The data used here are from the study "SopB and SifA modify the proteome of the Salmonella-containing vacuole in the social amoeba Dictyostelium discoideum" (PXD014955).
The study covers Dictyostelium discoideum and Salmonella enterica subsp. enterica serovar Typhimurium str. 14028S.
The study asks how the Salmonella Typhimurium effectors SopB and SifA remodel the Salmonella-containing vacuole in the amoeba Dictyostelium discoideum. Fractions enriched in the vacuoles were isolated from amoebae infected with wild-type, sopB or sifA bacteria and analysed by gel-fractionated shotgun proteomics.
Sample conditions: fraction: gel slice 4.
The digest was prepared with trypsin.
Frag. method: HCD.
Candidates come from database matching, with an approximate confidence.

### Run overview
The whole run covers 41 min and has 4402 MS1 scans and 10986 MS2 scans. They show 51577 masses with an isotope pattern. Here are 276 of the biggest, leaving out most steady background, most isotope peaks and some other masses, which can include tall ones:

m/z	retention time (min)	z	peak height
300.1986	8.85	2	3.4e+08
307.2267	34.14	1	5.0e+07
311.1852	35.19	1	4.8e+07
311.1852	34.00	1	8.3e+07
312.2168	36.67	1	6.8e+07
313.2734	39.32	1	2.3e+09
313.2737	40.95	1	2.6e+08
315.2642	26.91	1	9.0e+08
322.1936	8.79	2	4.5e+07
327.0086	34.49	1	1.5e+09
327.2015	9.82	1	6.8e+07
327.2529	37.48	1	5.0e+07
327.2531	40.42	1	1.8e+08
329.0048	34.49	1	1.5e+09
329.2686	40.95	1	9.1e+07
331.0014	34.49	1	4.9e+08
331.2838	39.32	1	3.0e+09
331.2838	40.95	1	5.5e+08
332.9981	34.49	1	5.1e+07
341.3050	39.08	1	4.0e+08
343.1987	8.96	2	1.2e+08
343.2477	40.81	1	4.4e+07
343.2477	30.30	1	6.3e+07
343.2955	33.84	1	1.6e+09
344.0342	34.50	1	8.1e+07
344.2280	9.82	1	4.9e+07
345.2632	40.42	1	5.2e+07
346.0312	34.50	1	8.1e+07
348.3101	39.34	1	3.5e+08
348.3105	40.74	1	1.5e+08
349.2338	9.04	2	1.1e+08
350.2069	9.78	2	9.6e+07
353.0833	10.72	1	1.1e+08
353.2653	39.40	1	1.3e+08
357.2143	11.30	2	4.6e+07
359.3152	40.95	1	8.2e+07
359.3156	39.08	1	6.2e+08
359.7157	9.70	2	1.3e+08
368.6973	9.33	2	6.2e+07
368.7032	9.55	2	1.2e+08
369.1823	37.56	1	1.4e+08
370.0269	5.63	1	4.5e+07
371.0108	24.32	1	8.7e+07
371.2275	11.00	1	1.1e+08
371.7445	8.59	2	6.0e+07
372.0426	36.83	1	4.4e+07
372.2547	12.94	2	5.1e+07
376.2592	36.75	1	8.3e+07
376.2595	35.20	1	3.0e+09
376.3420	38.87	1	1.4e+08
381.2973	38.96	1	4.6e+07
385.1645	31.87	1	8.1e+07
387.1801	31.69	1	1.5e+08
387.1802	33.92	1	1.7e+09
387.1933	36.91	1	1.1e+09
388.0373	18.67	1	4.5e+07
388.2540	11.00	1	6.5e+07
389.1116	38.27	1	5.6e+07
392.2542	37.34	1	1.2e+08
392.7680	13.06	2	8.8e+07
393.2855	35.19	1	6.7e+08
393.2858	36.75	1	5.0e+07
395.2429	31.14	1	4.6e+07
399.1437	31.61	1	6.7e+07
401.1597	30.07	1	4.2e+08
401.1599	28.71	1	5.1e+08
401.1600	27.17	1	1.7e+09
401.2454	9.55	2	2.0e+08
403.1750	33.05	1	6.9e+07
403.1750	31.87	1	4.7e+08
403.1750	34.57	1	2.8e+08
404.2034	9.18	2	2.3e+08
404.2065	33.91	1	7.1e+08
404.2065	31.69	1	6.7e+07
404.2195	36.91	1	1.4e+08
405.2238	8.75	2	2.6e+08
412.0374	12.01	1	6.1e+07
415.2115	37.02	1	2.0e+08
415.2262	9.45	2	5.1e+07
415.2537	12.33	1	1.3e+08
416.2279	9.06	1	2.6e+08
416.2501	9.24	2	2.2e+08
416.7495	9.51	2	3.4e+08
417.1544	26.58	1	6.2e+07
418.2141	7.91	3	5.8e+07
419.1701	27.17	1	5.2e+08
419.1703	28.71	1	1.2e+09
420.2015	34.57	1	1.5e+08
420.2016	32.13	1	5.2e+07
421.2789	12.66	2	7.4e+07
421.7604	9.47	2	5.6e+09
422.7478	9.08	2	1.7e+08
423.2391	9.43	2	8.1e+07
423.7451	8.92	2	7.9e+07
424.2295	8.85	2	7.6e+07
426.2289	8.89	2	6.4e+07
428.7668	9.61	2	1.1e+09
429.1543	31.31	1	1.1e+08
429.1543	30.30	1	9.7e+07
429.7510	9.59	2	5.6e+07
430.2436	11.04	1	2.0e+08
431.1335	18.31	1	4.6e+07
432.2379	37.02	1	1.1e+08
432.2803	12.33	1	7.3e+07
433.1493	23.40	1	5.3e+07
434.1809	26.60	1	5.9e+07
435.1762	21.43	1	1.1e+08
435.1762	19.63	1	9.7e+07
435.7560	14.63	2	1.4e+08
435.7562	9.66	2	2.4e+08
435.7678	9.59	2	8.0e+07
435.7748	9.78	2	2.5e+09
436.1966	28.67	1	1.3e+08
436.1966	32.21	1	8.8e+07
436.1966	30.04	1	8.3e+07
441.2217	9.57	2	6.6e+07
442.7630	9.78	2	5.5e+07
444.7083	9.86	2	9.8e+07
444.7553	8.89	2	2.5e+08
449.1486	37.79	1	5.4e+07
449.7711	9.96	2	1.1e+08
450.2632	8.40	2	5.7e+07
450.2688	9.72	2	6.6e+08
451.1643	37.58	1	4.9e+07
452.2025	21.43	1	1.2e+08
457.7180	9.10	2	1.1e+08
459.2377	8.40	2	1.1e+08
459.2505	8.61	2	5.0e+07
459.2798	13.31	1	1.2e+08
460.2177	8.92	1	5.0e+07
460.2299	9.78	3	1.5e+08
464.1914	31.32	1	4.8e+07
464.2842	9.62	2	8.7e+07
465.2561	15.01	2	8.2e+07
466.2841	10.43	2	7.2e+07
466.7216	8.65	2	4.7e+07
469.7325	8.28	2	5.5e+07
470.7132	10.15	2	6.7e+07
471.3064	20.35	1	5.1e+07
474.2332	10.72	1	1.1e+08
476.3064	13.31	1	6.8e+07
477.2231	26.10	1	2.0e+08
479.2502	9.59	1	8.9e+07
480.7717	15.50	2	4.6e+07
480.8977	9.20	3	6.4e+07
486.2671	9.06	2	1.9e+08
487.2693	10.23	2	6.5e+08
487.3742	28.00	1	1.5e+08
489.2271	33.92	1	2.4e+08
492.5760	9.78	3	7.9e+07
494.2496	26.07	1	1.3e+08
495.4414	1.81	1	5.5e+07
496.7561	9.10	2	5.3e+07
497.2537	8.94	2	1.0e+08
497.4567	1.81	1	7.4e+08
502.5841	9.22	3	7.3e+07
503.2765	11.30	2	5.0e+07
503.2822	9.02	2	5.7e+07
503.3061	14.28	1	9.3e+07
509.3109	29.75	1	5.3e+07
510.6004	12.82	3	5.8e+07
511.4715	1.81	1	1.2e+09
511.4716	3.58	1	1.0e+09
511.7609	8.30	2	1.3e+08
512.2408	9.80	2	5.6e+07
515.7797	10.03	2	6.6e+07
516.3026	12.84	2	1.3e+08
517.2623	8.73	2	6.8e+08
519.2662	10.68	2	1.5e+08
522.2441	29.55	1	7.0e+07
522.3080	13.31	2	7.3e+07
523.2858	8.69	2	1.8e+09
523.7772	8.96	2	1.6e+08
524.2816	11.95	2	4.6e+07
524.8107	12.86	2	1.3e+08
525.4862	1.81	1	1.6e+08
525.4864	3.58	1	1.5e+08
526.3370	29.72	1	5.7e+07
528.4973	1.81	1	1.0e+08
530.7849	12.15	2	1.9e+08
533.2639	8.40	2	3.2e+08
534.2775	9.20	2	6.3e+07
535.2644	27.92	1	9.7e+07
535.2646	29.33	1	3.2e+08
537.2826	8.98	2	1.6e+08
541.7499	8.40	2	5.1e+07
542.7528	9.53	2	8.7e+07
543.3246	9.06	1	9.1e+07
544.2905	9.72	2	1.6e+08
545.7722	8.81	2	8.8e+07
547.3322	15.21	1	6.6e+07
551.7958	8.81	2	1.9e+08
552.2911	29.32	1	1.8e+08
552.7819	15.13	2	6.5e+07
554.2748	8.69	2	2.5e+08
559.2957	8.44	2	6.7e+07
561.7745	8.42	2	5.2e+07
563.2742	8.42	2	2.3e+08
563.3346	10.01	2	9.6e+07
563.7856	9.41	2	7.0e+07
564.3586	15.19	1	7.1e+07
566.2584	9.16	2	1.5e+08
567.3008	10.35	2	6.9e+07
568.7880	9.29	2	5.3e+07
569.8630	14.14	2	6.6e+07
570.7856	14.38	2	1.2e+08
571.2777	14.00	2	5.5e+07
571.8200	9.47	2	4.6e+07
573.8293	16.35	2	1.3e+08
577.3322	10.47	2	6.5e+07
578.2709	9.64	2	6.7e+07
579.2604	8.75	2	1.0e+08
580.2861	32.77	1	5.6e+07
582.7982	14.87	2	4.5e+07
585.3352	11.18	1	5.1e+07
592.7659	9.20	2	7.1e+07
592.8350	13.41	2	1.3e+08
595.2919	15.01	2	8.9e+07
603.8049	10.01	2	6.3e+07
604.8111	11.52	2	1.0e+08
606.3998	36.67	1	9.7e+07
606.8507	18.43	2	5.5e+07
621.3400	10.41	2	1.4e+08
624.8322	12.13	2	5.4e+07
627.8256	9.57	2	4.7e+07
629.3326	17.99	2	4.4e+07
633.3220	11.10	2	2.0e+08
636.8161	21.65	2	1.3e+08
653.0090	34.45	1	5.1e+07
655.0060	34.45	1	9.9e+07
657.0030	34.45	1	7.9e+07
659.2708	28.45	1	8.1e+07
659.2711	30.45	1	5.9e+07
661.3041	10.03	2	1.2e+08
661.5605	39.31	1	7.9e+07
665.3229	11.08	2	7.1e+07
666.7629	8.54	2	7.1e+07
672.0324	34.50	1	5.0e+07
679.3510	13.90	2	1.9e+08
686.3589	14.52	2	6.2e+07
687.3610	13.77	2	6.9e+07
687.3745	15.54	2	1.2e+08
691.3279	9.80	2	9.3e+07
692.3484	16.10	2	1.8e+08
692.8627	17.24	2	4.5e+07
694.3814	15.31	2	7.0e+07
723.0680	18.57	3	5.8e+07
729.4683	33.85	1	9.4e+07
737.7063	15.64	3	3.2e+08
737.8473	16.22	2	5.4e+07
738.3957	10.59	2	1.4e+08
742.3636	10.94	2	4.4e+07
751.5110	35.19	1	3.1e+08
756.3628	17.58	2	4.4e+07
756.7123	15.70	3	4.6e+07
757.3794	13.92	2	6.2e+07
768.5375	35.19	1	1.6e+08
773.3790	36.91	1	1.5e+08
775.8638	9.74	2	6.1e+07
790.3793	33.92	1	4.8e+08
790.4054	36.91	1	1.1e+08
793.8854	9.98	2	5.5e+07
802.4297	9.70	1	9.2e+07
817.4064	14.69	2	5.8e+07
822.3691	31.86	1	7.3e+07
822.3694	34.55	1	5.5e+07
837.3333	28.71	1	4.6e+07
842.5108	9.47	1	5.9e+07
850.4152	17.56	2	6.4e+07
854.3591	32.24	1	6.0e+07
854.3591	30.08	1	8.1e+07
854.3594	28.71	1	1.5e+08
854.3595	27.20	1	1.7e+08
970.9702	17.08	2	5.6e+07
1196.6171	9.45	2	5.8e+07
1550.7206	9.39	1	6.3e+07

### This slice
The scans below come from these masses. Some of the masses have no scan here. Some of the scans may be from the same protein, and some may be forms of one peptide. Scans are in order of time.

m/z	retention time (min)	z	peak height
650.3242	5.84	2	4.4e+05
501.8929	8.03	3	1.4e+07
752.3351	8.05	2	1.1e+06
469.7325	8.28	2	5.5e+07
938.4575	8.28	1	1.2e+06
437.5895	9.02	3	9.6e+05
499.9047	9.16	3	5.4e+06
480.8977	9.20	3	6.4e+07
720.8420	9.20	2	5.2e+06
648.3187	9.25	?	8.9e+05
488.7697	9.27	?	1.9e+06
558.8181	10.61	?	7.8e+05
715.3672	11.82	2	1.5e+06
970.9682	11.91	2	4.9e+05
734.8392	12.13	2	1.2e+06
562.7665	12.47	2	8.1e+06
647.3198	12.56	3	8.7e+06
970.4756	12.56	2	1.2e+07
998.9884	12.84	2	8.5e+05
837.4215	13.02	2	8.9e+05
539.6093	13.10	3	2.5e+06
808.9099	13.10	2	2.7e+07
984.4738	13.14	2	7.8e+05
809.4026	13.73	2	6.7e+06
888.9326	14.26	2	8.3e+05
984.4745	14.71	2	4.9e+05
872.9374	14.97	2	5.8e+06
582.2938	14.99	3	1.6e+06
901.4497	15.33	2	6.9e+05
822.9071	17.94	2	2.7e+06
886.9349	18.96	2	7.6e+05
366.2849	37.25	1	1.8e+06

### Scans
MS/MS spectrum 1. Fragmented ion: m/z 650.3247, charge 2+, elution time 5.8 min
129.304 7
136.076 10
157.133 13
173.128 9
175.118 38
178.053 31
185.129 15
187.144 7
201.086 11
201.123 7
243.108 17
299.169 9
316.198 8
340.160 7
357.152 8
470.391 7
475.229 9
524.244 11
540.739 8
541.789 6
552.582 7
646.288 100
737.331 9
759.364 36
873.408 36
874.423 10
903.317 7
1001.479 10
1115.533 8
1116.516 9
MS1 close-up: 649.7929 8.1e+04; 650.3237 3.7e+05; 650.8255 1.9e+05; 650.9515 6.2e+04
Ranked matches:
#1 IANQNIGNNADR - 99%
From: Protein DD3-3 (DD3-3, Q58A42)
Explained peaks:
175.118  y1 +R
475.229  y4 +NAD
646.288  y6 +GN
759.364  y7 +I
873.408  y8 +N
1001.479  y9 +Q
1115.533  y10 +N
185.129  b2 +IA
299.169  b3 +N
524.244  b5-17
157.133  a2
243.108  internal NQ
357.152  internal NQN

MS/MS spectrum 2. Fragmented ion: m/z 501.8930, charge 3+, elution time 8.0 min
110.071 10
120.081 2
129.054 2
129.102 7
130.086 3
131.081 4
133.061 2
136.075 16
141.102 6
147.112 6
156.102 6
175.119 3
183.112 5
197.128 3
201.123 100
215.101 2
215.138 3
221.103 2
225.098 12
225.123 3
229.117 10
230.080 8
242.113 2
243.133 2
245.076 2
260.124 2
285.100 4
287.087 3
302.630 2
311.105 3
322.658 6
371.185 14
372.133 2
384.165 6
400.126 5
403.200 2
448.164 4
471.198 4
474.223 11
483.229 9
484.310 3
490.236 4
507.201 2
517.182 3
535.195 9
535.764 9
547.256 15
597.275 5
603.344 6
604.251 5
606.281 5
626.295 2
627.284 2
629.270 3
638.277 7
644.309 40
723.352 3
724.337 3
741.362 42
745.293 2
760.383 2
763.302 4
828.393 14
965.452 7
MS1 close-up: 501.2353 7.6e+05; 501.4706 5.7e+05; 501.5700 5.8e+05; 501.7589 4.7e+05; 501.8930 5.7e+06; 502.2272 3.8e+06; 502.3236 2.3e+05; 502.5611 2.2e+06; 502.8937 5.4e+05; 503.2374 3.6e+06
Ranked matches:
#1 DIYM[Oxidation]HSPPGSNNR - 99%
From: Protein DD3-3 (DD3-3, Q58A42)
Explained peaks:
175.119  y1 +R
403.200  y3 +NN
490.236  y4 +S
547.256  y5 +G
644.309  y6 +P
322.658  y6^2+
741.362  y7 +P
371.185  y7^2+
828.393  y8 +S
965.452  y9 +H
483.229  y9^2+
638.277  y11^2+ +YM[Oxidation]
229.117  b2 +DI
763.302  b6
626.295  y6-18
627.284  y6-17
723.352  y7-18
724.337  y7-17
474.223  y9-18^2+
606.281  y11-64^2+
629.270  y11-18^2+
745.293  b6-18
201.123  a2
225.098  internal HS
242.113  internal PGS
285.100  internal M[Oxidation]H
311.105  internal YM[Oxidation]
372.133  internal M[Oxidation]HS
448.164  internal YM[Oxidation]H
535.195  internal YM[Oxidation]HS
110.071  immonium H
136.075  immonium Y

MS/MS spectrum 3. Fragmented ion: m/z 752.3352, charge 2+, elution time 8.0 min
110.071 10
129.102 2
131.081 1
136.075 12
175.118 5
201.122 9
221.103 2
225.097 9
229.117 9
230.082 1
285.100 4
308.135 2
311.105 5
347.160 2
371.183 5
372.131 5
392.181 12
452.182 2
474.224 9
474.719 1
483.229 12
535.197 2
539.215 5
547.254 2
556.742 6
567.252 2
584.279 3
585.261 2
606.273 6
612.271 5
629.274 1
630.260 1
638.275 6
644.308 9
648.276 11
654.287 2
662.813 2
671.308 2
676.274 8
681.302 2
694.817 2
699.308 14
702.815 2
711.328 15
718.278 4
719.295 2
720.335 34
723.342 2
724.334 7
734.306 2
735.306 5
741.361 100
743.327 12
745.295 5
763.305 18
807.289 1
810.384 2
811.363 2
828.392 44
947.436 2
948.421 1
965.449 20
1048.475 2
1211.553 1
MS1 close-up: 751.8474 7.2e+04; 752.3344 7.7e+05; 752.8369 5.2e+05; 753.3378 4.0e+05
Same neutral mass as scan 2, in a different charge state and at about the same time. Recurring here: scan 2's y5, y6, y7, y7^2+, y8, y9, y9^2+ and y11^2+.
Ranked matches:
#1 DIYM[Oxidation]HSPPGSNNR - 99%
From: Protein DD3-3 (DD3-3, Q58A42)
Explained peaks:
175.118  y1 +R
547.254  y5
644.308  y6 +P
741.361  y7 +P
371.183  y7^2+
828.392  y8 +S
965.449  y9 +H
483.229  y9^2+
556.742  y10^2+ +M[Oxidation]
638.275  y11^2+ +Y
694.817  y12^2+ +I
229.117  b2 +DI
392.181  b3 +Y
539.215  b4 +M[Oxidation]
676.274  b5 +H
763.305  b6 +S
723.342  y7-18
724.334  y7-17
810.384  y8-18
811.363  y8-17
947.436  y9-18
948.421  y9-17
474.224  y9-18^2+
474.719  y9-17^2+
1211.553  y11-64
629.274  y11-18^2+
612.271  b5-64
699.308  b6-64
745.295  b6-18
201.122  a2
648.276  a5
735.306  a6
720.335  p-64^2+
743.327  p-18^2+
225.097  internal HS
285.100  internal M[Oxidation]H
311.105  internal YM[Oxidation]
372.131  internal M[Oxidation]HS
535.197  internal YM[Oxidation]HS
567.252  internal PPGSNN
110.071  immonium H
136.075  immonium Y

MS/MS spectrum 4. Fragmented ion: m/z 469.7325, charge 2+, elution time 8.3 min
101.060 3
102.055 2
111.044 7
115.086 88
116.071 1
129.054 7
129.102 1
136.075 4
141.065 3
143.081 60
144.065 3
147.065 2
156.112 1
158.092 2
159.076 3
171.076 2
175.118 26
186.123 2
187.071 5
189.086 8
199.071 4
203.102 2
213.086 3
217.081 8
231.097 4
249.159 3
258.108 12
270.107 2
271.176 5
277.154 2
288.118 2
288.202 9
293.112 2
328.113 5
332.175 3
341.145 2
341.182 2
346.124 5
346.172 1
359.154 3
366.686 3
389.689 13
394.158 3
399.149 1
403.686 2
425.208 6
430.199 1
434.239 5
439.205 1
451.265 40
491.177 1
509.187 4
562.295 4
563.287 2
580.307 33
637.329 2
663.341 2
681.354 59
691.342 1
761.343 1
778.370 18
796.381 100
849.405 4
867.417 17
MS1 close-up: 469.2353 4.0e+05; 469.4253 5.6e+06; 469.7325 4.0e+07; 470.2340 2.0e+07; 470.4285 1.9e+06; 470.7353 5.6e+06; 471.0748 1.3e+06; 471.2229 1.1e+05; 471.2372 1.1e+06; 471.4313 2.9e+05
Ranked matches:
#1 AADTEYIR - 99%
From: Protein DD3-3 (DD3-3, Q58A42)
Explained peaks:
175.118  y1 +R
288.202  y2 +I
451.265  y3 +Y
580.307  y4 +E
681.354  y5 +T
341.182  y5^2+
796.381  y6 +D
867.417  y7 +A
143.081  b2 +AA
258.108  b3 +D
359.154  b4 +T
158.092  y1-17
271.176  y2-17
434.239  y3-17
562.295  y4-18
663.341  y5-18
332.175  y5-18^2+
778.370  y6-18
389.689  y6-18^2+
849.405  y7-18
425.208  y7-18^2+
341.145  b4-18
115.086  a2
159.076  internal AD-28
187.071  internal AD
189.086  internal DT-28
199.071  internal DT-18
203.102  internal TE-28
213.086  internal TE-18
217.081  internal DT
231.097  internal TE
249.159  internal YI-28
270.107  internal ADT-18
277.154  internal YI
288.118  internal ADT
293.112  internal EY
328.113  internal DTE-18
346.124  internal DTE
394.158  internal TEY
509.187  internal DTEY
102.055  immonium E
136.075  immonium Y

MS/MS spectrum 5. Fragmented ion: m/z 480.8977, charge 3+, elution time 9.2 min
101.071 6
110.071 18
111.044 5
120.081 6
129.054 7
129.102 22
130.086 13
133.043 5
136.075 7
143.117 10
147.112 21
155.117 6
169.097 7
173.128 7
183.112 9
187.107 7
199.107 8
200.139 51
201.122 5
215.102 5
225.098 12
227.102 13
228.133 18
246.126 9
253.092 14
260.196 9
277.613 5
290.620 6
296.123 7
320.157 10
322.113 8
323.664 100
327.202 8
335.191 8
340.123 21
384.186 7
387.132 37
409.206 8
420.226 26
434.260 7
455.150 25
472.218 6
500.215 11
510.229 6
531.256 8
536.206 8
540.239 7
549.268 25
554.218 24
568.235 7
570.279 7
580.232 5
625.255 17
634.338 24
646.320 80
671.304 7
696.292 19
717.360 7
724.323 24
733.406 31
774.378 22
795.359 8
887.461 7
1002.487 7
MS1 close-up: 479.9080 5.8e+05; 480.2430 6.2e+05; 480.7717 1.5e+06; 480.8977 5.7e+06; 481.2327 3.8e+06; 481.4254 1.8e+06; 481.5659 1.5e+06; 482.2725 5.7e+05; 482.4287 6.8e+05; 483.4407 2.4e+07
Ranked matches:
#1 VDSHDIGAPEC[Carbamidomethyl]IK - 99%
From: Protein DD3-3 (DD3-3, Q58A42)
Explained peaks:
147.112  y1 +K
260.196  y2 +I
420.226  y3 +C[Carbamidomethyl]
549.268  y4 +E
646.320  y5 +P
323.664  y5^2+
717.360  y6 +A
774.378  y7 +G
887.461  y8 +I
1002.487  y9 +D
570.279  y10^2+ +H
671.304  y12^2+ +DS
215.102  b2 +VD
554.218  b5 +SHD
277.613  b5^2+
724.323  b7 +IG
795.359  b8 +A
129.102  y1-18
130.086  y1-17
531.256  y4-18
536.206  b5-18
187.107  a2
169.097  internal AP
199.107  internal PE-28
225.098  internal SH
227.102  internal PE
253.092  internal HD
322.113  internal DSH-18
340.123  internal DSH
387.132  internal PEC[Carbamidomethyl]
455.150  internal DSHD
500.215  internal PEC[Carbamidomethyl]I
110.071  immonium H
133.043  immonium C(cam)

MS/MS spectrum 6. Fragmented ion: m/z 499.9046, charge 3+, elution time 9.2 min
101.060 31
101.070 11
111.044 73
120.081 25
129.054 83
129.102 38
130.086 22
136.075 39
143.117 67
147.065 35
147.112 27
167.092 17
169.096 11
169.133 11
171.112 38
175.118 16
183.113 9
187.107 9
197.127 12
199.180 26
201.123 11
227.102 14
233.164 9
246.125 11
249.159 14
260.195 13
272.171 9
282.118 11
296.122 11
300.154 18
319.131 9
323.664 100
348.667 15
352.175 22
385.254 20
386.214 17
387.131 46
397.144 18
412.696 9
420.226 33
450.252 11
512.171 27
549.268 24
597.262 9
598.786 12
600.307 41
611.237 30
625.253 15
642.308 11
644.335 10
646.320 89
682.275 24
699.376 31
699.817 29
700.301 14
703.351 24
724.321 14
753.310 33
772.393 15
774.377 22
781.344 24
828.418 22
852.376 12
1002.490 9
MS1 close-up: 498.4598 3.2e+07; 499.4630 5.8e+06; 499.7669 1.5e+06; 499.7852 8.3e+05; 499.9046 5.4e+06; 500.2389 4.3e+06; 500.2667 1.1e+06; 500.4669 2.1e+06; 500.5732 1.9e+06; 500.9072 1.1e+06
Against scan 5, this peptide measures about 57.02 Da heavier. Recurring here: scan 5's y1, y2, y3, y4, y5, y5^2+, y7 and y9. Moved by the same mass, divided by the ion's charge: that scan's b5 to 611.237, b7 to 781.344, b8 to 852.376, y10^2+ to 598.786, y12^2+ to 699.817.
Ranked matches:
#1 VDSH[Carbamidomethyl]DIGAPEC[Carbamidomethyl]IK - 80%
#2 VDSHD[Carbamidomethyl]IGAPEC[Carbamidomethyl]IK - 5%
From: Protein DD3-3 (DD3-3, Q58A42)
Explained peaks (top candidate):
147.112  y1 +K
260.195  y2 +I
420.226  y3 +C[Carbamidomethyl]
549.268  y4 +E
646.320  y5 +P
323.664  y5^2+
774.377  y7 +GA
1002.490  y9 +DI
598.786  y10^2+ +H[Carbamidomethyl]
642.308  y11^2+ +S
699.817  y12^2+ +D
611.237  b5
724.321  b6 +I
781.344  b7 +G
852.376  b8 +A
129.102  y1-18
130.086  y1-17
187.107  a2
387.131  internal PEC[Carbamidomethyl]
397.144  internal DSH[Carbamidomethyl]
512.171  internal DSH[Carbamidomethyl]D

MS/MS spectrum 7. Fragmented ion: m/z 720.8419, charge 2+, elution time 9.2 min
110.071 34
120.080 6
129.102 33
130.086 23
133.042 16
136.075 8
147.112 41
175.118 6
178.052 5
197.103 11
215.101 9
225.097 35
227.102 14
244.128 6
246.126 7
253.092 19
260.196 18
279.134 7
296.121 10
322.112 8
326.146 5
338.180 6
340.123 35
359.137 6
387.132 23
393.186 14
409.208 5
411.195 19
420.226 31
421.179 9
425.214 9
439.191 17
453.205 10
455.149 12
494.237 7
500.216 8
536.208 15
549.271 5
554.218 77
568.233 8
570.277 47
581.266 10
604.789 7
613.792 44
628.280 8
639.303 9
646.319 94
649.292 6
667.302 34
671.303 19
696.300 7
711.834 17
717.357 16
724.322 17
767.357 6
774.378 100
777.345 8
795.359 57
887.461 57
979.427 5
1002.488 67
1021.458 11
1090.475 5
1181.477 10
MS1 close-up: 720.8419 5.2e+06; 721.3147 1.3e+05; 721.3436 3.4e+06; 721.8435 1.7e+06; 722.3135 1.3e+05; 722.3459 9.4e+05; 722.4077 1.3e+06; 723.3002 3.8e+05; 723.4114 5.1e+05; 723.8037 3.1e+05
Same neutral mass as scan 5, at another charge and at about the same time. Shared peaks include that scan's y4, y5, y6, y7, y8, y9, y10^2+ and y12^2+.
Ranked matches:
#1 VDSHDIGAPEC[Carbamidomethyl]IK - 99%
From: Protein DD3-3 (DD3-3, Q58A42)
Explained peaks:
147.112  y1 +K
260.196  y2 +I
420.226  y3 +C[Carbamidomethyl]
549.271  y4 +E
646.319  y5 +P
717.357  y6 +A
774.378  y7 +G
887.461  y8 +I
1002.488  y9 +D
570.277  y10^2+ +H
613.792  y11^2+ +S
671.303  y12^2+ +D
215.101  b2 +VD
439.191  b4 +SH
554.218  b5 +D
667.302  b6 +I
724.322  b7 +G
795.359  b8 +A
1021.458  b10 +PE
1181.477  b11 +C[Carbamidomethyl]
129.102  y1-18
130.086  y1-17
604.789  y11-18^2+
421.179  b4-18
536.208  b5-18
649.292  b6-18
777.345  b8-18
411.195  a4
639.303  a6
711.834  p-18^2+
197.103  internal SH-28
225.097  internal SH
227.102  internal PE
253.092  internal HD
322.112  internal DSH-18
340.123  internal DSH
387.132  internal PEC[Carbamidomethyl]
453.205  internal SHDI
455.149  internal DSHD
500.216  internal PEC[Carbamidomethyl]I
110.071  immonium H
133.042  immonium C(cam)

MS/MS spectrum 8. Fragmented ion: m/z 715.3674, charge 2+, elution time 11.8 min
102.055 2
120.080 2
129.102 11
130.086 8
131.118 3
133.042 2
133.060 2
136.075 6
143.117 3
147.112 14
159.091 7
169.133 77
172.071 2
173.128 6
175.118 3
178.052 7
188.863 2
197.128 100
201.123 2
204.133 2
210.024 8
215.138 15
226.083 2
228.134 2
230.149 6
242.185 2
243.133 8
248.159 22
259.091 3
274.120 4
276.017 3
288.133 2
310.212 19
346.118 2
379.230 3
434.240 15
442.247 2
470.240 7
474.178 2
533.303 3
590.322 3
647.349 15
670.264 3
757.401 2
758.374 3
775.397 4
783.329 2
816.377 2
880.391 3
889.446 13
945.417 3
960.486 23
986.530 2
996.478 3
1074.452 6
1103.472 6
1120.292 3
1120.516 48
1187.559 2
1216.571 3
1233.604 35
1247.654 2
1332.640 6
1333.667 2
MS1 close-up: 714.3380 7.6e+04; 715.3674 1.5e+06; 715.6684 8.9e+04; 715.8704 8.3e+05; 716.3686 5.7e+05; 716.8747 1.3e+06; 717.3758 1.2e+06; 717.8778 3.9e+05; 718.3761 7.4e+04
Ranked matches:
#1 PVIC[Carbamidomethyl]ANQGGVWTK - 99%
From: Protein DD3-3 (DD3-3, Q58A42)
Explained peaks:
147.112  y1 +K
248.159  y2 +T
434.240  y3 +W
533.303  y4 +V
590.322  y5 +G
647.349  y6 +G
775.397  y7 +Q
889.446  y8 +N
960.486  y9 +A
1120.516  y10 +C[Carbamidomethyl]
1233.604  y11 +I
197.128  b2 +PV
310.212  b3 +I
470.240  b4 +C[Carbamidomethyl]
996.478  b10
129.102  y1-18
130.086  y1-17
230.149  y2-18
757.401  y7-18
758.374  y7-17
1216.571  y11-17
880.391  b9-17
169.133  a2
442.247  a4
274.120  internal IC[Carbamidomethyl]
288.133  internal WT
346.118  internal C[Carbamidomethyl]AN
474.178  internal C[Carbamidomethyl]ANQ
133.042  immonium C(cam)
159.091  immonium W

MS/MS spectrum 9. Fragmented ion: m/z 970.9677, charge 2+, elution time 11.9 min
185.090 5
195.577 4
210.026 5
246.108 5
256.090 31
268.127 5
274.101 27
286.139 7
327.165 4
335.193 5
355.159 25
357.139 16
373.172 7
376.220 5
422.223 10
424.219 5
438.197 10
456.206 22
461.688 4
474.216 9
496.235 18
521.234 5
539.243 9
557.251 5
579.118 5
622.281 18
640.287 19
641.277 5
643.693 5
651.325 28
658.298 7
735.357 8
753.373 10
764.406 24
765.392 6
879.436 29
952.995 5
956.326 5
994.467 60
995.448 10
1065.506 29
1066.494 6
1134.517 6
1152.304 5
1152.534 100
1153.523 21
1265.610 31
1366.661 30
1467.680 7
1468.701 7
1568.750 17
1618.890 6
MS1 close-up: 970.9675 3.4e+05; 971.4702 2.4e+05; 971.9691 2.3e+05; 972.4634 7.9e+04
Ranked matches:
#1 DGTVTTTISAN[Deamidated]DITQSSTK - 98%
From: Protein DD3-3 (DD3-3, Q58A42)
Explained peaks:
335.193  y3 +STK
422.223  y4 +S
651.325  y6 +TQ
764.406  y7 +I
879.436  y8 +D
994.467  y9 +N[Deamidated]
1065.506  y10 +A
1152.534  y11 +S
1265.610  y12 +I
1366.661  y13 +T
1467.680  y14 +T
1568.750  y15 +T
274.101  b3 +DGT
373.172  b4 +V
474.216  b5 +T
1134.517  y11-18
256.090  b3-18
355.159  b4-18
456.206  b5-18
557.251  b6-18
658.298  b7-18
246.108  a3

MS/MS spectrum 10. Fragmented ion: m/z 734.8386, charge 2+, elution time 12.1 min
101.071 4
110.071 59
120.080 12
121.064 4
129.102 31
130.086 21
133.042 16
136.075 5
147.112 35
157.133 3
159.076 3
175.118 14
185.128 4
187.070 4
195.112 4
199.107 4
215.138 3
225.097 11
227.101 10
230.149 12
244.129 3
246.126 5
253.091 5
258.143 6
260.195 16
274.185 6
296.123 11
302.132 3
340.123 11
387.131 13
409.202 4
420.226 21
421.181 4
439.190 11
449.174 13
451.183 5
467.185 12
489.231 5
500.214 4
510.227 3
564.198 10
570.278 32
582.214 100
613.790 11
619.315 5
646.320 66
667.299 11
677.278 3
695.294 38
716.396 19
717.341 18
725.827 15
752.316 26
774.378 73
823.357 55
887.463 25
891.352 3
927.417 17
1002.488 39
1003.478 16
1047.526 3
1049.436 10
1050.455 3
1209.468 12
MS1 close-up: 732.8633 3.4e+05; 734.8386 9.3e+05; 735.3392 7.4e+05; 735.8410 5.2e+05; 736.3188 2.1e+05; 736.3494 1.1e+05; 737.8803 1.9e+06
Against scan 5, the neutral mass is about 27.99 Da heavier. Shared peaks include scan 5's y1, y2, y3, y5, y7, y8, y9 and y10^2+. Moved by the same mass: that scan's b5 to 582.214, b7 to 752.316, b8 to 823.357.
Ranked matches:
#1 [Formyl]-VDSHDIGAPEC[Carbamidomethyl]IK - 90%
From: Protein DD3-3 (DD3-3, Q58A42)
Explained peaks:
147.112  y1 +K
260.195  y2 +I
420.226  y3 +C[Carbamidomethyl]
646.320  y5 +PE
774.378  y7 +GA
887.463  y8 +I
1002.488  y9 +D
570.278  y10^2+ +H
613.790  y11^2+ +S
467.185  b4
582.214  b5 +D
695.294  b6 +I
752.316  b7 +G
823.357  b8 +A
1049.436  b10 +PE
1209.468  b11 +C[Carbamidomethyl]
129.102  y1-18
130.086  y1-17
449.174  b4-18
564.198  b5-18
677.278  b6-18
302.132  a3
439.190  a4
667.299  a6
725.827  p-18^2+
199.107  internal PE-28
225.097  internal SH
227.101  internal PE
253.091  internal HD
340.123  internal DSH
387.131  internal PEC[Carbamidomethyl]
500.214  internal PEC[Carbamidomethyl]I
110.071  immonium H
133.042  immonium C(cam)

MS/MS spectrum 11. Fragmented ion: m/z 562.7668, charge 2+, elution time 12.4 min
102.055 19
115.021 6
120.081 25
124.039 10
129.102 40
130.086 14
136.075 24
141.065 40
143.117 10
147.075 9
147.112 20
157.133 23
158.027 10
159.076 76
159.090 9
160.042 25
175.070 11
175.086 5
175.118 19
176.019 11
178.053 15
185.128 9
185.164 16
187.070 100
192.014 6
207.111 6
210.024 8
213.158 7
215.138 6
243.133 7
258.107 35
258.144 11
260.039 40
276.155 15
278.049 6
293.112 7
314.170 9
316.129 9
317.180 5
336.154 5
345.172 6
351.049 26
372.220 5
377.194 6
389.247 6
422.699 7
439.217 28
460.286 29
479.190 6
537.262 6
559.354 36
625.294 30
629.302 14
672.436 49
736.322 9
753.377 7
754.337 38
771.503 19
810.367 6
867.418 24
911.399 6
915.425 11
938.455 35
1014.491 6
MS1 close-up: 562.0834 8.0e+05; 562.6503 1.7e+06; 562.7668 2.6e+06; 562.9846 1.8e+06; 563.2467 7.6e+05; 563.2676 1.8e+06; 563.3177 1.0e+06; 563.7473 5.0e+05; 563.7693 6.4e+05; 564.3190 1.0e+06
Ranked matches:
#1 GEALEWYEK - 99%
From: Protein DD3-3 (DD3-3, Q58A42)
Explained peaks:
147.112  y1 +K
276.155  y2 +E
439.217  y3 +Y
625.294  y4 +W
754.337  y5 +E
867.418  y6 +L
938.455  y7 +A
187.070  b2 +GE
258.107  b3 +A
129.102  y1-18
130.086  y1-17
258.144  y2-18
736.322  y5-18
159.076  a2
157.133  internal AL-28
185.128  internal AL
215.138  internal LE-28
243.133  internal LE
293.112  internal YE
314.170  internal EAL
316.129  internal EW
479.190  internal EWY
102.055  immonium E
136.075  immonium Y
159.090  immonium W

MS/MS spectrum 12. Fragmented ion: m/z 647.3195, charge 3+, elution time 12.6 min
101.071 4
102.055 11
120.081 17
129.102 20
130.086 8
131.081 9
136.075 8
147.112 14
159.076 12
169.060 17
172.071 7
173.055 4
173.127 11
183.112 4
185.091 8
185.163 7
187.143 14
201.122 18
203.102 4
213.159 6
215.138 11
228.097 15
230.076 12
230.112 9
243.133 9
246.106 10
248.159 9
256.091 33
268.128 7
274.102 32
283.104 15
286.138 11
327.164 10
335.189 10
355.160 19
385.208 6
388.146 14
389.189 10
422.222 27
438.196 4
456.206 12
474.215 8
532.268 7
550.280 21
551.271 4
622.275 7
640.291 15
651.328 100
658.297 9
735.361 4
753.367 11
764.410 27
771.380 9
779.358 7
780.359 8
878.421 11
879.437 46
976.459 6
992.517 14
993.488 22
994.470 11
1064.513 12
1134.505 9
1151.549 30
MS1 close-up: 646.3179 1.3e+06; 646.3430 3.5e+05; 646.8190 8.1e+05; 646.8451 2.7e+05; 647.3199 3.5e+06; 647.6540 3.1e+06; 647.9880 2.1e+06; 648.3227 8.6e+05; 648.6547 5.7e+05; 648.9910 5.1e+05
Compared with scan 9, the neutral mass is about 0.98 Da lighter. Recurring here: that scan's b3, b5, y3, y4, y6, y7 and y8. Shifted by that mass: scan 9's y9 to 993.488, y10 to 1064.513, y11 to 1151.549.
Ranked matches:
#1 DGTVTTTISANDITQSSTK - 99%
From: Protein DD3-3 (DD3-3, Q58A42)
Explained peaks:
147.112  y1 +K
248.159  y2 +T
335.189  y3 +S
422.222  y4 +S
550.280  y5 +Q
651.328  y6 +T
764.410  y7 +I
879.437  y8 +D
993.488  y9 +N
1064.513  y10 +A
1151.549  y11 +S
173.055  b2 +DG
274.102  b3 +T
474.215  b5 +VT
129.102  y1-18
130.086  y1-17
203.102  y4-17^2+
532.268  y5-18
976.459  y9-17
256.091  b3-18
355.160  b4-18
456.206  b5-18
658.297  b7-18
771.380  b8-18
246.106  a3
131.081  internal GT-28
159.076  internal GT
173.127  internal TV-28
183.112  internal TV-18
187.143  internal TI-28
201.122  internal TV
215.138  internal TI
230.076  internal ND
230.112  internal TQ
388.146  internal SAND
101.071  immonium Q

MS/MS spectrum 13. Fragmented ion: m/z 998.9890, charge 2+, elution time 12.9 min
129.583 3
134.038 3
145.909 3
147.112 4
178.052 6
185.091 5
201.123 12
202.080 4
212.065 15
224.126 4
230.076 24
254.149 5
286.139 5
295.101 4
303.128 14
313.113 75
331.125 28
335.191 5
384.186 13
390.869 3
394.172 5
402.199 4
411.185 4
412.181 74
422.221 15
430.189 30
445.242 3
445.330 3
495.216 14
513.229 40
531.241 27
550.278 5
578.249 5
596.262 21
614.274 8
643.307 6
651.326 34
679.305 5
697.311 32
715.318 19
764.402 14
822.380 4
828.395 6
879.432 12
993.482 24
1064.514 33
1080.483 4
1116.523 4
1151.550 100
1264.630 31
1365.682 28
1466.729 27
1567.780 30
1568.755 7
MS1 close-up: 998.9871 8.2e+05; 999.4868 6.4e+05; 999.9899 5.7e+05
Compared with scan 12, this peptide measures about 57.03 Da heavier. Shared peaks include scan 12's y4, y5, y6, y7, y8, y9, y10 and y11. Moved by the same mass: scan 12's b2 to 230.076, b3 to 331.125, b5 to 531.241.
Ranked matches:
#1 [Carbamidomethyl]-DGTVTTTISANDITQSSTK - 60%
#2 D[Carbamidomethyl]GTVTTTISANDITQSSTK - 15%
From: Protein DD3-3 (DD3-3, Q58A42), if the peptide is right
Explained peaks (top candidate):
147.112  y1 +K
335.191  y3 +ST
422.221  y4 +S
550.278  y5 +Q
651.326  y6 +T
764.402  y7 +I
879.432  y8 +D
993.482  y9 +N
1064.514  y10 +A
1151.550  y11 +S
1264.630  y12 +I
1365.682  y13 +T
1466.729  y14 +T
1567.780  y15 +T
230.076  b2 +[Carbamidomethyl]-DG
331.125  b3 +T
430.189  b4 +V
531.241  b5 +T
212.065  b2-18
313.113  b3-18
412.181  b4-18
513.229  b5-18
614.274  b6-18
715.318  b7-18
828.395  b8-18
202.080  a2
303.128  a3
402.199  a4
201.123  internal TV

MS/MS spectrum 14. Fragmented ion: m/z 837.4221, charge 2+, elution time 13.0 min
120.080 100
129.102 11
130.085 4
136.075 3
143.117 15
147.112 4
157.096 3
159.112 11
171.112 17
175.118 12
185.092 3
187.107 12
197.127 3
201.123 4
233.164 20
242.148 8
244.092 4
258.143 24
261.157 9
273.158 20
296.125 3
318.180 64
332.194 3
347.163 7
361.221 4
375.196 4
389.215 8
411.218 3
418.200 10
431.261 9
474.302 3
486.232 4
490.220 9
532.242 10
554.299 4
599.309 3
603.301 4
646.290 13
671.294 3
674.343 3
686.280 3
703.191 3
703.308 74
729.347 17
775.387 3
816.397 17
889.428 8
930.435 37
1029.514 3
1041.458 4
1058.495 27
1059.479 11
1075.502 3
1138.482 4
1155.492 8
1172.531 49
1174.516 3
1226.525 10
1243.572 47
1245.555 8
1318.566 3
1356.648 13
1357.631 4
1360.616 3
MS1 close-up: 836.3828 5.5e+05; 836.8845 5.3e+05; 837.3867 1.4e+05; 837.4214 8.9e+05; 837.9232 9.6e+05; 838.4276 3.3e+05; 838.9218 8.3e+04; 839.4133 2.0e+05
Ranked matches:
#1 GLFIANQNIGNNAD[Carbamidomethyl]R - 90%
From: Protein DD3-3 (DD3-3, Q58A42)
Explained peaks:
175.118  y1 +R
347.163  y2 +D[Carbamidomethyl]
418.200  y3 +A
532.242  y4 +N
646.290  y5 +N
703.308  y6 +G
816.397  y7 +I
930.435  y8 +N
1058.495  y9 +Q
1172.531  y10 +N
1243.572  y11 +A
1356.648  y12 +I
171.112  b2 +GL
318.180  b3 +F
431.261  b4 +I
686.280  y6-17
1041.458  y9-17
1155.492  y10-17
599.309  b6-17
143.117  a2
233.164  internal LF-28
244.092  internal AD[Carbamidomethyl]
261.157  internal LF
332.194  internal FIA
120.080  immonium F

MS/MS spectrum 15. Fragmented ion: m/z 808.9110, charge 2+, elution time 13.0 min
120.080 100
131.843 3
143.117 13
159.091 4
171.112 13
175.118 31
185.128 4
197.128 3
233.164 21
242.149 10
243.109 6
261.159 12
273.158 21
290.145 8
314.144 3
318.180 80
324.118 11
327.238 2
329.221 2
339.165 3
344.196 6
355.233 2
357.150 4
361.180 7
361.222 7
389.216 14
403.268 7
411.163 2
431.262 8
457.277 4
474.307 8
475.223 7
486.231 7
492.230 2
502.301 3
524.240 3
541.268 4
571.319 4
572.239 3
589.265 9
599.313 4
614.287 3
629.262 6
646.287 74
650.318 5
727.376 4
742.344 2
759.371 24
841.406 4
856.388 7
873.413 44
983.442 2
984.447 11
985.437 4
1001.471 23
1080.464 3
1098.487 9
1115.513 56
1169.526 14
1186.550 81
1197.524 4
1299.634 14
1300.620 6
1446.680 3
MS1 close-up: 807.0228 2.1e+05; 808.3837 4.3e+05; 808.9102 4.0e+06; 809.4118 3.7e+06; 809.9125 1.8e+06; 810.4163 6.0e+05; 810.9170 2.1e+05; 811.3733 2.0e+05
Against scan 14, the neutral mass is about 57.02 Da lighter. Shared peaks include that scan's b2, b3, b4 and y1. Shifted by that mass: that scan's y2 to 290.145, y3 to 361.180, y4 to 475.223, y5 to 589.265, y6 to 646.287.
Ranked matches:
#1 GLFIANQNIGNNADR - 99%
From: Protein DD3-3 (DD3-3, Q58A42)
Explained peaks:
175.118  y1 +R
290.145  y2 +D
361.180  y3 +A
475.223  y4 +N
589.265  y5 +N
646.287  y6 +G
759.371  y7 +I
873.413  y8 +N
1001.471  y9 +Q
1115.513  y10 +N
1186.550  y11 +A
1299.634  y12 +I
650.318  y12^2+
171.112  b2 +GL
318.180  b3 +F
431.262  b4 +I
502.301  b5 +A
572.239  y5-17
629.262  y6-17
742.344  y7-17
856.388  y8-17
984.447  y9-17
492.230  y9-18^2+
1098.487  y10-17
1169.526  y11-17
599.313  b6-17
727.376  b7-17
143.117  a2
403.268  a4
474.307  a5
185.128  internal IA
233.164  internal LF-28
243.109  internal NQ
261.159  internal LF
314.144  internal ANQ
357.150  internal NQN
120.080  immonium F

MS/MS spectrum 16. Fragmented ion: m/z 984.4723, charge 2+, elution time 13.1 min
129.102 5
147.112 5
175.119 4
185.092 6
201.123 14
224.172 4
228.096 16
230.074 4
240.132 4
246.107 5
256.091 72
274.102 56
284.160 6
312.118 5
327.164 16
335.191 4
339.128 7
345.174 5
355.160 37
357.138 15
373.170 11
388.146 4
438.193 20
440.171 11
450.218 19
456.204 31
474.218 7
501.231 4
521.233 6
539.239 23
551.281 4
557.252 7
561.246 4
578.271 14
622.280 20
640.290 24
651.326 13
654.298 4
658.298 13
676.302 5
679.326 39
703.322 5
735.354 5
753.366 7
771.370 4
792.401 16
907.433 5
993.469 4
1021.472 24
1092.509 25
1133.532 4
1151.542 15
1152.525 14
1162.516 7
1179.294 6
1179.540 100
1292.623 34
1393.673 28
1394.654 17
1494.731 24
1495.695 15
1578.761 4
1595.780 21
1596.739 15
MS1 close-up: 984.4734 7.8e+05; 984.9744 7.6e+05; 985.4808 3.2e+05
Against scan 12, this peptide measures about 27.99 Da heavier. Shared peaks include scan 12's b3, b5, y1 and y3. Moved by the same mass: that scan's y4 to 450.218, y5 to 578.271, y6 to 679.326, y7 to 792.401, y8 to 907.433.
Ranked matches:
#1 DGTVTTTISANDITQS[Formyl]STK - 60%
#2 DGTVTTTISANDITQSS[Formyl]TK - 20%
#3 DGTVTTTISANDITQSST[Formyl]K - 10%
From: Protein DD3-3 (DD3-3, Q58A42)
Explained peaks (top candidate):
147.112  y1 +K
335.191  y3 +ST
450.218  y4 +S[Formyl]
578.271  y5 +Q
679.326  y6 +T
792.401  y7 +I
907.433  y8 +D
1021.472  y9 +N
1092.509  y10 +A
1179.540  y11 +S
1292.623  y12 +I
1393.673  y13 +T
1494.731  y14 +T
1595.780  y15 +T
274.102  b3 +DGT
373.170  b4 +V
474.218  b5 +T
676.302  b7 +TT
129.102  y1-18
561.246  y5-17
1162.516  y11-17
1578.761  y15-17
256.091  b3-18
355.160  b4-18
456.204  b5-18
557.252  b6-18
658.298  b7-18
246.107  a3
345.174  a4
201.123  internal TV
230.074  internal ND
388.146  internal SAND

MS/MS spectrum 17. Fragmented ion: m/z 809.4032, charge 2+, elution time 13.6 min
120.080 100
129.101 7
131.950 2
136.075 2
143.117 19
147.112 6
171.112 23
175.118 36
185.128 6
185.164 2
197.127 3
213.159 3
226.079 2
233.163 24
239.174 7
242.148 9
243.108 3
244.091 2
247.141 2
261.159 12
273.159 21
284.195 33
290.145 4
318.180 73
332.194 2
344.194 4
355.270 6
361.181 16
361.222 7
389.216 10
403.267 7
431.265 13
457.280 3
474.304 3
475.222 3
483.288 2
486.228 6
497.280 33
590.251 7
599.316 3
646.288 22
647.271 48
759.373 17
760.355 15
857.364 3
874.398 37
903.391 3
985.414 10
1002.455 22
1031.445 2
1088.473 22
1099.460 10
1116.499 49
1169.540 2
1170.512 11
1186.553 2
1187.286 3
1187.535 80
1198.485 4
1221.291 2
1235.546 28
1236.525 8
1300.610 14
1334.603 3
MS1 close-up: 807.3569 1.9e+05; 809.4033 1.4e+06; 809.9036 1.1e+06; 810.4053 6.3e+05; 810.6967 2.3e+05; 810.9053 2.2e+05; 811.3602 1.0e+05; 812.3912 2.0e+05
Against scan 15, the neutral mass is about 0.98 Da heavier. Shared peaks include scan 15's b2, b3, b4, y1, y2, y3 and y4. Moved by the same mass: that scan's y5 to 590.251, y6 to 647.271, y7 to 760.355, y8 to 874.398, y9 to 1002.455.
Ranked matches:
#1 GLFIANQNIGN[Deamidated]NADR - 80%
#2 GLFIANQNIGNN[Deamidated]ADR - 20%
From: Protein DD3-3 (DD3-3, Q58A42)
Explained peaks (top candidate):
175.118  y1 +R
290.145  y2 +D
361.181  y3 +A
475.222  y4 +N
590.251  y5 +N[Deamidated]
647.271  y6 +G
760.355  y7 +I
874.398  y8 +N
1002.455  y9 +Q
1116.499  y10 +N
1187.535  y11 +A
1300.610  y12 +I
171.112  b2 +GL
318.180  b3 +F
431.265  b4 +I
857.364  y8-17
1170.512  y11-17
599.316  b6-17
143.117  a2
403.267  a4
185.128  internal IA
233.163  internal LF-28
243.108  internal NQ
261.159  internal LF
332.194  internal FIA
120.080  immonium F

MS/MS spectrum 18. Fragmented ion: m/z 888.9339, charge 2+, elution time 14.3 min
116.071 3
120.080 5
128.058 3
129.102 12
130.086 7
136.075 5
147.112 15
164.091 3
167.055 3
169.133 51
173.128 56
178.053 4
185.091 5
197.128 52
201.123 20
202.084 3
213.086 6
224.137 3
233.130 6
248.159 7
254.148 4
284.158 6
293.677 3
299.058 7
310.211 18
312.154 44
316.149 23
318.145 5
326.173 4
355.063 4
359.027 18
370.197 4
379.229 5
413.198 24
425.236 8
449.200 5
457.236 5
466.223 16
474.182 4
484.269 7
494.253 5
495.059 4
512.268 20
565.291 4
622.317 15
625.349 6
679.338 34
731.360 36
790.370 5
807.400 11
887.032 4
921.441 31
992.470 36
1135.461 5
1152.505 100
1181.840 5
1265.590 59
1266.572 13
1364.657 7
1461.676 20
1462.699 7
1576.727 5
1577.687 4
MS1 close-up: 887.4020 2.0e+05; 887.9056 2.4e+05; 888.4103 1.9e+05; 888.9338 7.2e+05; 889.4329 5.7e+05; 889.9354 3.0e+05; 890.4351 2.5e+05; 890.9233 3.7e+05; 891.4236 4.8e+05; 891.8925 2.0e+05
Ranked matches:
#1 SIDPVIC[Carbamidomethyl]ANQGGVW[Dioxidation]TK - 90%
From: Protein DD3-3 (DD3-3, Q58A42)
Explained peaks:
147.112  y1 +K
248.159  y2 +T
466.223  y3 +W[Dioxidation]
565.291  y4 +V
622.317  y5 +G
679.338  y6 +G
807.400  y7 +Q
921.441  y8 +N
992.470  y9 +A
1152.505  y10 +C[Carbamidomethyl]
1265.590  y11 +I
1364.657  y12 +V
731.360  y13^2+ +P
1576.727  y14 +D
201.123  b2 +SI
316.149  b3 +D
413.198  b4 +P
512.268  b5 +V
625.349  b6 +I
129.102  y1-18
130.086  y1-17
449.200  y3-17
790.370  y7-17
1135.461  y10-17
494.253  b5-18
173.128  a2
169.133  internal PV-28
185.091  internal DP-28
197.128  internal PV
213.086  internal DP
310.211  internal PVI
312.154  internal DPV
318.145  internal VW[Dioxidation]
425.236  internal IDPV

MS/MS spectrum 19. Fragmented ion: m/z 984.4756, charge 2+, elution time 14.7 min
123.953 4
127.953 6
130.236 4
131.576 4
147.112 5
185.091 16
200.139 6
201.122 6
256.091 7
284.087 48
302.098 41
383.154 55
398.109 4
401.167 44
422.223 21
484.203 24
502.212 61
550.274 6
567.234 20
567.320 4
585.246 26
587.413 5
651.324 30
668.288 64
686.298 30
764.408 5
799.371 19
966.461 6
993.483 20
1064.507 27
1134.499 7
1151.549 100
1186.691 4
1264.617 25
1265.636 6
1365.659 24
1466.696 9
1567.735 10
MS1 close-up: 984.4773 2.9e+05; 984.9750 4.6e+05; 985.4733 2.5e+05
Compared with scan 12, this peptide measures about 28.00 Da heavier. Recurring here: that scan's y1, y4, y5, y6, y7, y9, y10 and y11. Shifted by that mass: that scan's b3 to 302.098, b5 to 502.212.
Ranked matches:
#1 [Formyl]-DGTVTTTISANDITQSSTK - 90%
From: Protein DD3-3 (DD3-3, Q58A42)
Explained peaks:
147.112  y1 +K
422.223  y4 +SST
550.274  y5 +Q
651.324  y6 +T
764.408  y7 +I
993.483  y9 +ND
1064.507  y10 +A
1151.549  y11 +S
1264.617  y12 +I
1365.659  y13 +T
302.098  b3 +[Formyl]-DGT
401.167  b4 +V
502.212  b5 +T
284.087  b3-18
383.154  b4-18
484.203  b5-18
585.246  b6-18
686.298  b7-18
799.371  b8-18
201.122  internal TV

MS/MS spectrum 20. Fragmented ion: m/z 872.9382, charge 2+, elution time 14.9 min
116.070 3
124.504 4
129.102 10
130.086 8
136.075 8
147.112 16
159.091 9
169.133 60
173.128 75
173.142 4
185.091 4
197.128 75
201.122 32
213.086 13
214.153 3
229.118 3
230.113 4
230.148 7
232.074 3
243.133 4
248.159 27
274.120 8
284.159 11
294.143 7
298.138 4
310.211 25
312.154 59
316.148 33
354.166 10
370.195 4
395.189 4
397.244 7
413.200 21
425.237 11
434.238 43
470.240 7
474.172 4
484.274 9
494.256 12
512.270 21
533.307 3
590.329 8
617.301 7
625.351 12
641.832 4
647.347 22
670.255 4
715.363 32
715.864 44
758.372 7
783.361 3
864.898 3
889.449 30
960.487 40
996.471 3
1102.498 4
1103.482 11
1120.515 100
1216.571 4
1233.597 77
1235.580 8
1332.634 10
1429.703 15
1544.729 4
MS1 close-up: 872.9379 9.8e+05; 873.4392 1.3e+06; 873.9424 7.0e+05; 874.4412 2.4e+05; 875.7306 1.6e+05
Compared with scan 18, this peptide measures about 31.99 Da lighter. Shared peaks include that scan's b2, b3, b4, b5, b6, y1 and y2. Moved by the same mass: scan 18's y3 to 434.238, y4 to 533.307, y5 to 590.329, y6 to 647.347, y8 to 889.449.
Ranked matches:
#1 SIDPVIC[Carbamidomethyl]ANQGGVWTK - 99%
From: Protein DD3-3 (DD3-3, Q58A42)
Explained peaks:
147.112  y1 +K
248.159  y2 +T
434.238  y3 +W
533.307  y4 +V
590.329  y5 +G
647.347  y6 +G
889.449  y8 +NQ
960.487  y9 +A
1120.515  y10 +C[Carbamidomethyl]
1233.597  y11 +I
617.301  y11^2+
1429.703  y13 +PV
715.363  y13^2+
1544.729  y14 +D
201.122  b2 +SI
316.148  b3 +D
413.200  b4 +P
512.270  b5 +V
625.351  b6 +I
129.102  y1-18
130.086  y1-17
230.148  y2-18
758.372  y7-17
1102.498  y10-18
1103.482  y10-17
1216.571  y11-17
298.138  b3-18
395.189  b4-18
494.256  b5-18
173.128  a2
484.274  a5
169.133  internal PV-28
185.091  internal DP-28
197.128  internal PV
213.086  internal DP
229.118  internal ID
232.074  internal C[Carbamidomethyl]A
274.120  internal IC[Carbamidomethyl]
310.211  internal PVI
312.154  internal DPV
425.237  internal IDPV
470.240  internal PVIC[Carbamidomethyl]
474.172  internal C[Carbamidomethyl]ANQ
159.091  immonium W
715.864  y13^2+ isotope

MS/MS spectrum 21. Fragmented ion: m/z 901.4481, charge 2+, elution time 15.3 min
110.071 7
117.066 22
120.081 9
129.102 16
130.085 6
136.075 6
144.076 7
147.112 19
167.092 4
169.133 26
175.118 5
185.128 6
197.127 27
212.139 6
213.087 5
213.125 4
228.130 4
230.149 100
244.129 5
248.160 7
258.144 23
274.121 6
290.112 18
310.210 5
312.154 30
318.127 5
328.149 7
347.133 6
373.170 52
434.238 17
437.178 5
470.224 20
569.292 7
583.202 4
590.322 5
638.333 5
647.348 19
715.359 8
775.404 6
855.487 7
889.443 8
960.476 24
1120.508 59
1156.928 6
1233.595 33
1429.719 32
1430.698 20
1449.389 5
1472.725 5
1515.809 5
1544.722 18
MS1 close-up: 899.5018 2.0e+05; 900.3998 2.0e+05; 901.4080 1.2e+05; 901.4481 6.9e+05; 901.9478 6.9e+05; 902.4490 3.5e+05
Relative to scan 20, this peptide measures about 57.02 Da heavier. Recurring here: scan 20's y6, y8, y9, y10, y11, y13, y13^2+ and y14. Shifted by that mass: that scan's b2 to 258.144, b3 to 373.170, b4 to 470.224, b5 to 569.292.
Ranked matches:
#1 [Carbamidomethyl]-SIDPVIC[Carbamidomethyl]ANQGGVWTK - 70%
From: Protein DD3-3 (DD3-3, Q58A42), if the peptide is right
Explained peaks:
147.112  y1 +K
248.160  y2 +T
434.238  y3 +W
590.322  y5 +GV
647.348  y6 +G
775.404  y7 +Q
889.443  y8 +N
960.476  y9 +A
1120.508  y10 +C[Carbamidomethyl]
1233.595  y11 +I
1429.719  y13 +PV
715.359  y13^2+
1544.722  y14 +D
258.144  b2 +[Carbamidomethyl]-SI
373.170  b3 +D
470.224  b4 +P
569.292  b5 +V
129.102  y1-18
130.085  y1-17
117.066  a1
230.149  a2
169.133  internal PV-28
197.127  internal PV
213.087  internal DP
274.121  internal IC[Carbamidomethyl]
310.210  internal PVI
312.154  internal DPV

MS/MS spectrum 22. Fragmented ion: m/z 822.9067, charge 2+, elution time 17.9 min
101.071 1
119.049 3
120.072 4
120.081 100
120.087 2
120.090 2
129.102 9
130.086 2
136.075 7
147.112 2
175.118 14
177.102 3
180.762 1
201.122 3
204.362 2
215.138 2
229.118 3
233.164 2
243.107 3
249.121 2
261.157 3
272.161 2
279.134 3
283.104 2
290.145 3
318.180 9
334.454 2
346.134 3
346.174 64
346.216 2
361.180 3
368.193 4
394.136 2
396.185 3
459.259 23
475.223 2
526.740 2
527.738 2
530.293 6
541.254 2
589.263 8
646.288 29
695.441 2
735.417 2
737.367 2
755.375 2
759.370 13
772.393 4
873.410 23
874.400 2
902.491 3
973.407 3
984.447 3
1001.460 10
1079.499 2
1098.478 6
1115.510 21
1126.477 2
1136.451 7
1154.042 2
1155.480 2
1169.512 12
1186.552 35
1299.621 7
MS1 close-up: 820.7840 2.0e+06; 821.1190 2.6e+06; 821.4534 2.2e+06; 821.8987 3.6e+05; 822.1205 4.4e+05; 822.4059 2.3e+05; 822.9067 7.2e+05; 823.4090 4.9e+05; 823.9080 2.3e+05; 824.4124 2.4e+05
Compared with scan 15, the neutral mass is about 27.99 Da heavier. Recurring here: scan 15's y5, y6, y7, y8, y9, y10, y11 and y12. Shifted by that mass: that scan's b3 to 346.174, b4 to 459.259, b5 to 530.293.
Ranked matches:
#1 [Formyl]-GLFIANQNIGNNADR - 90%
From: Protein DD3-3 (DD3-3, Q58A42)
Explained peaks:
175.118  y1 +R
290.145  y2 +D
361.180  y3 +A
475.223  y4 +N
589.263  y5 +N
646.288  y6 +G
759.370  y7 +I
873.410  y8 +N
1001.460  y9 +Q
1115.510  y10 +N
1186.552  y11 +A
1299.621  y12 +I
346.174  b3 +[Formyl]-GLF
459.259  b4 +I
530.293  b5 +A
772.393  b7 +NQ
984.447  y9-17
1098.478  y10-17
1169.512  y11-17
755.375  b7-17
318.180  a3
233.164  internal LF-28
243.107  internal NQ
261.157  internal LF
101.071  immonium Q
120.081  immonium F

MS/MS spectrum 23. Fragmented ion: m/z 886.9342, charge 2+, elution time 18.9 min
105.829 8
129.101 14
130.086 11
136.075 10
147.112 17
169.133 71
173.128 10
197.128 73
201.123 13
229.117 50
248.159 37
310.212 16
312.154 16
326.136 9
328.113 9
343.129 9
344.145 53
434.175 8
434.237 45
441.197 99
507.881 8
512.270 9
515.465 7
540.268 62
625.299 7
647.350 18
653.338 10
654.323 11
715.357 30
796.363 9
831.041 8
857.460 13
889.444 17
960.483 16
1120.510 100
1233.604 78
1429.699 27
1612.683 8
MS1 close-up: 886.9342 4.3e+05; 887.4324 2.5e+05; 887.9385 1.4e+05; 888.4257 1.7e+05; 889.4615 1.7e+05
Relative to scan 20, this peptide measures about 27.99 Da heavier. The peaks in common include that scan's y3, y6, y8, y9, y10, y11, y13 and y13^2+. Shifted by that mass: that scan's b2 to 229.117, b3 to 344.145, b4 to 441.197, b5 to 540.268, b6 to 653.338.
Ranked matches:
#1 [Formyl]-SIDPVIC[Carbamidomethyl]ANQGGVWTK - 75%
#2 S[Formyl]IDPVIC[Carbamidomethyl]ANQGGVWTK - 10%
From: Protein DD3-3 (DD3-3, Q58A42)
Explained peaks (top candidate):
147.112  y1 +K
248.159  y2 +T
434.237  y3 +W
647.350  y6 +GGV
889.444  y8 +NQ
960.483  y9 +A
1120.510  y10 +C[Carbamidomethyl]
1233.604  y11 +I
1429.699  y13 +PV
715.357  y13^2+
229.117  b2 +[Formyl]-SI
344.145  b3 +D
441.197  b4 +P
540.268  b5 +V
653.338  b6 +I
129.101  y1-18
130.086  y1-17
326.136  b3-18
201.123  a2
512.270  a5
169.133  internal PV-28
197.128  internal PV
310.212  internal PVI
312.154  internal DPV

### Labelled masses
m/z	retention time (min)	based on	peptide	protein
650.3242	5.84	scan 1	IANQNIGNNADR	DD3-3
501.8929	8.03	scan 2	DIYM[Oxidation]HSPPGSNNR	DD3-3
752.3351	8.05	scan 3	DIYM[Oxidation]HSPPGSNNR	DD3-3
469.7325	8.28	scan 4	AADTEYIR	DD3-3
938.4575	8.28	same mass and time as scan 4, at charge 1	AADTEYIR	DD3-3
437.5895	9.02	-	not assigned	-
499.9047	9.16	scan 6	VDSH[Carbamidomethyl]DIGAPEC[Carbamidomethyl]IK (site uncertain)	DD3-3
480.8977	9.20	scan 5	VDSHDIGAPEC[Carbamidomethyl]IK	DD3-3
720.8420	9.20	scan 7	VDSHDIGAPEC[Carbamidomethyl]IK	DD3-3
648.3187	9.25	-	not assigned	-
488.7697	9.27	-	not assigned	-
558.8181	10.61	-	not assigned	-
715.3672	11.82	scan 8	PVIC[Carbamidomethyl]ANQGGVWTK	DD3-3
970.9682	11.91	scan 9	DGTVTTTISAN[Deamidated]DITQSSTK	DD3-3
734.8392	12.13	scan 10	[Formyl]-VDSHDIGAPEC[Carbamidomethyl]IK	DD3-3
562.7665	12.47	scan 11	GEALEWYEK	DD3-3
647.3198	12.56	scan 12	DGTVTTTISANDITQSSTK	DD3-3
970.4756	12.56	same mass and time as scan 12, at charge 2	DGTVTTTISANDITQSSTK	DD3-3
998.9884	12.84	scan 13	[Carbamidomethyl]-DGTVTTTISANDITQSSTK (uncertain)	DD3-3, if the peptide is right
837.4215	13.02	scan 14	GLFIANQNIGNNAD[Carbamidomethyl]R	DD3-3
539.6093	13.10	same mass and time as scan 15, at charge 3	GLFIANQNIGNNADR	DD3-3
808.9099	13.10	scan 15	GLFIANQNIGNNADR	DD3-3
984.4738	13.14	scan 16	DGTVTTTISANDITQS[Formyl]STK (site uncertain)	DD3-3
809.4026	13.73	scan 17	GLFIANQNIGN[Deamidated]NADR (site uncertain)	DD3-3
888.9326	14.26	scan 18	SIDPVIC[Carbamidomethyl]ANQGGVW[Dioxidation]TK	DD3-3
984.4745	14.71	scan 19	[Formyl]-DGTVTTTISANDITQSSTK	DD3-3
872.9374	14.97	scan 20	SIDPVIC[Carbamidomethyl]ANQGGVWTK	DD3-3
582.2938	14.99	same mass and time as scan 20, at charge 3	SIDPVIC[Carbamidomethyl]ANQGGVWTK	DD3-3
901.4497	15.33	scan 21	[Carbamidomethyl]-SIDPVIC[Carbamidomethyl]ANQGGVWTK (uncertain)	DD3-3, if the peptide is right
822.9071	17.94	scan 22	[Formyl]-GLFIANQNIGNNADR	DD3-3
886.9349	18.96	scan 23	[Formyl]-SIDPVIC[Carbamidomethyl]ANQGGVWTK (site uncertain)	DD3-3
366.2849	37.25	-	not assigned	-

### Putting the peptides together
- Scans 1, 2, 3, 4, 5, 6, 7, 8, 9, 10, 11, 12, 14, 15, 16, 17, 18, 19, 20, 22 and 23: 9 peptides of Protein DD3-3 (DD3-3, Q58A42). These scans cover residues 22-34, 62-70, 104-130, 157-171 and 241-269 of its 616 residues. Scans 13 and 21 may belong here too.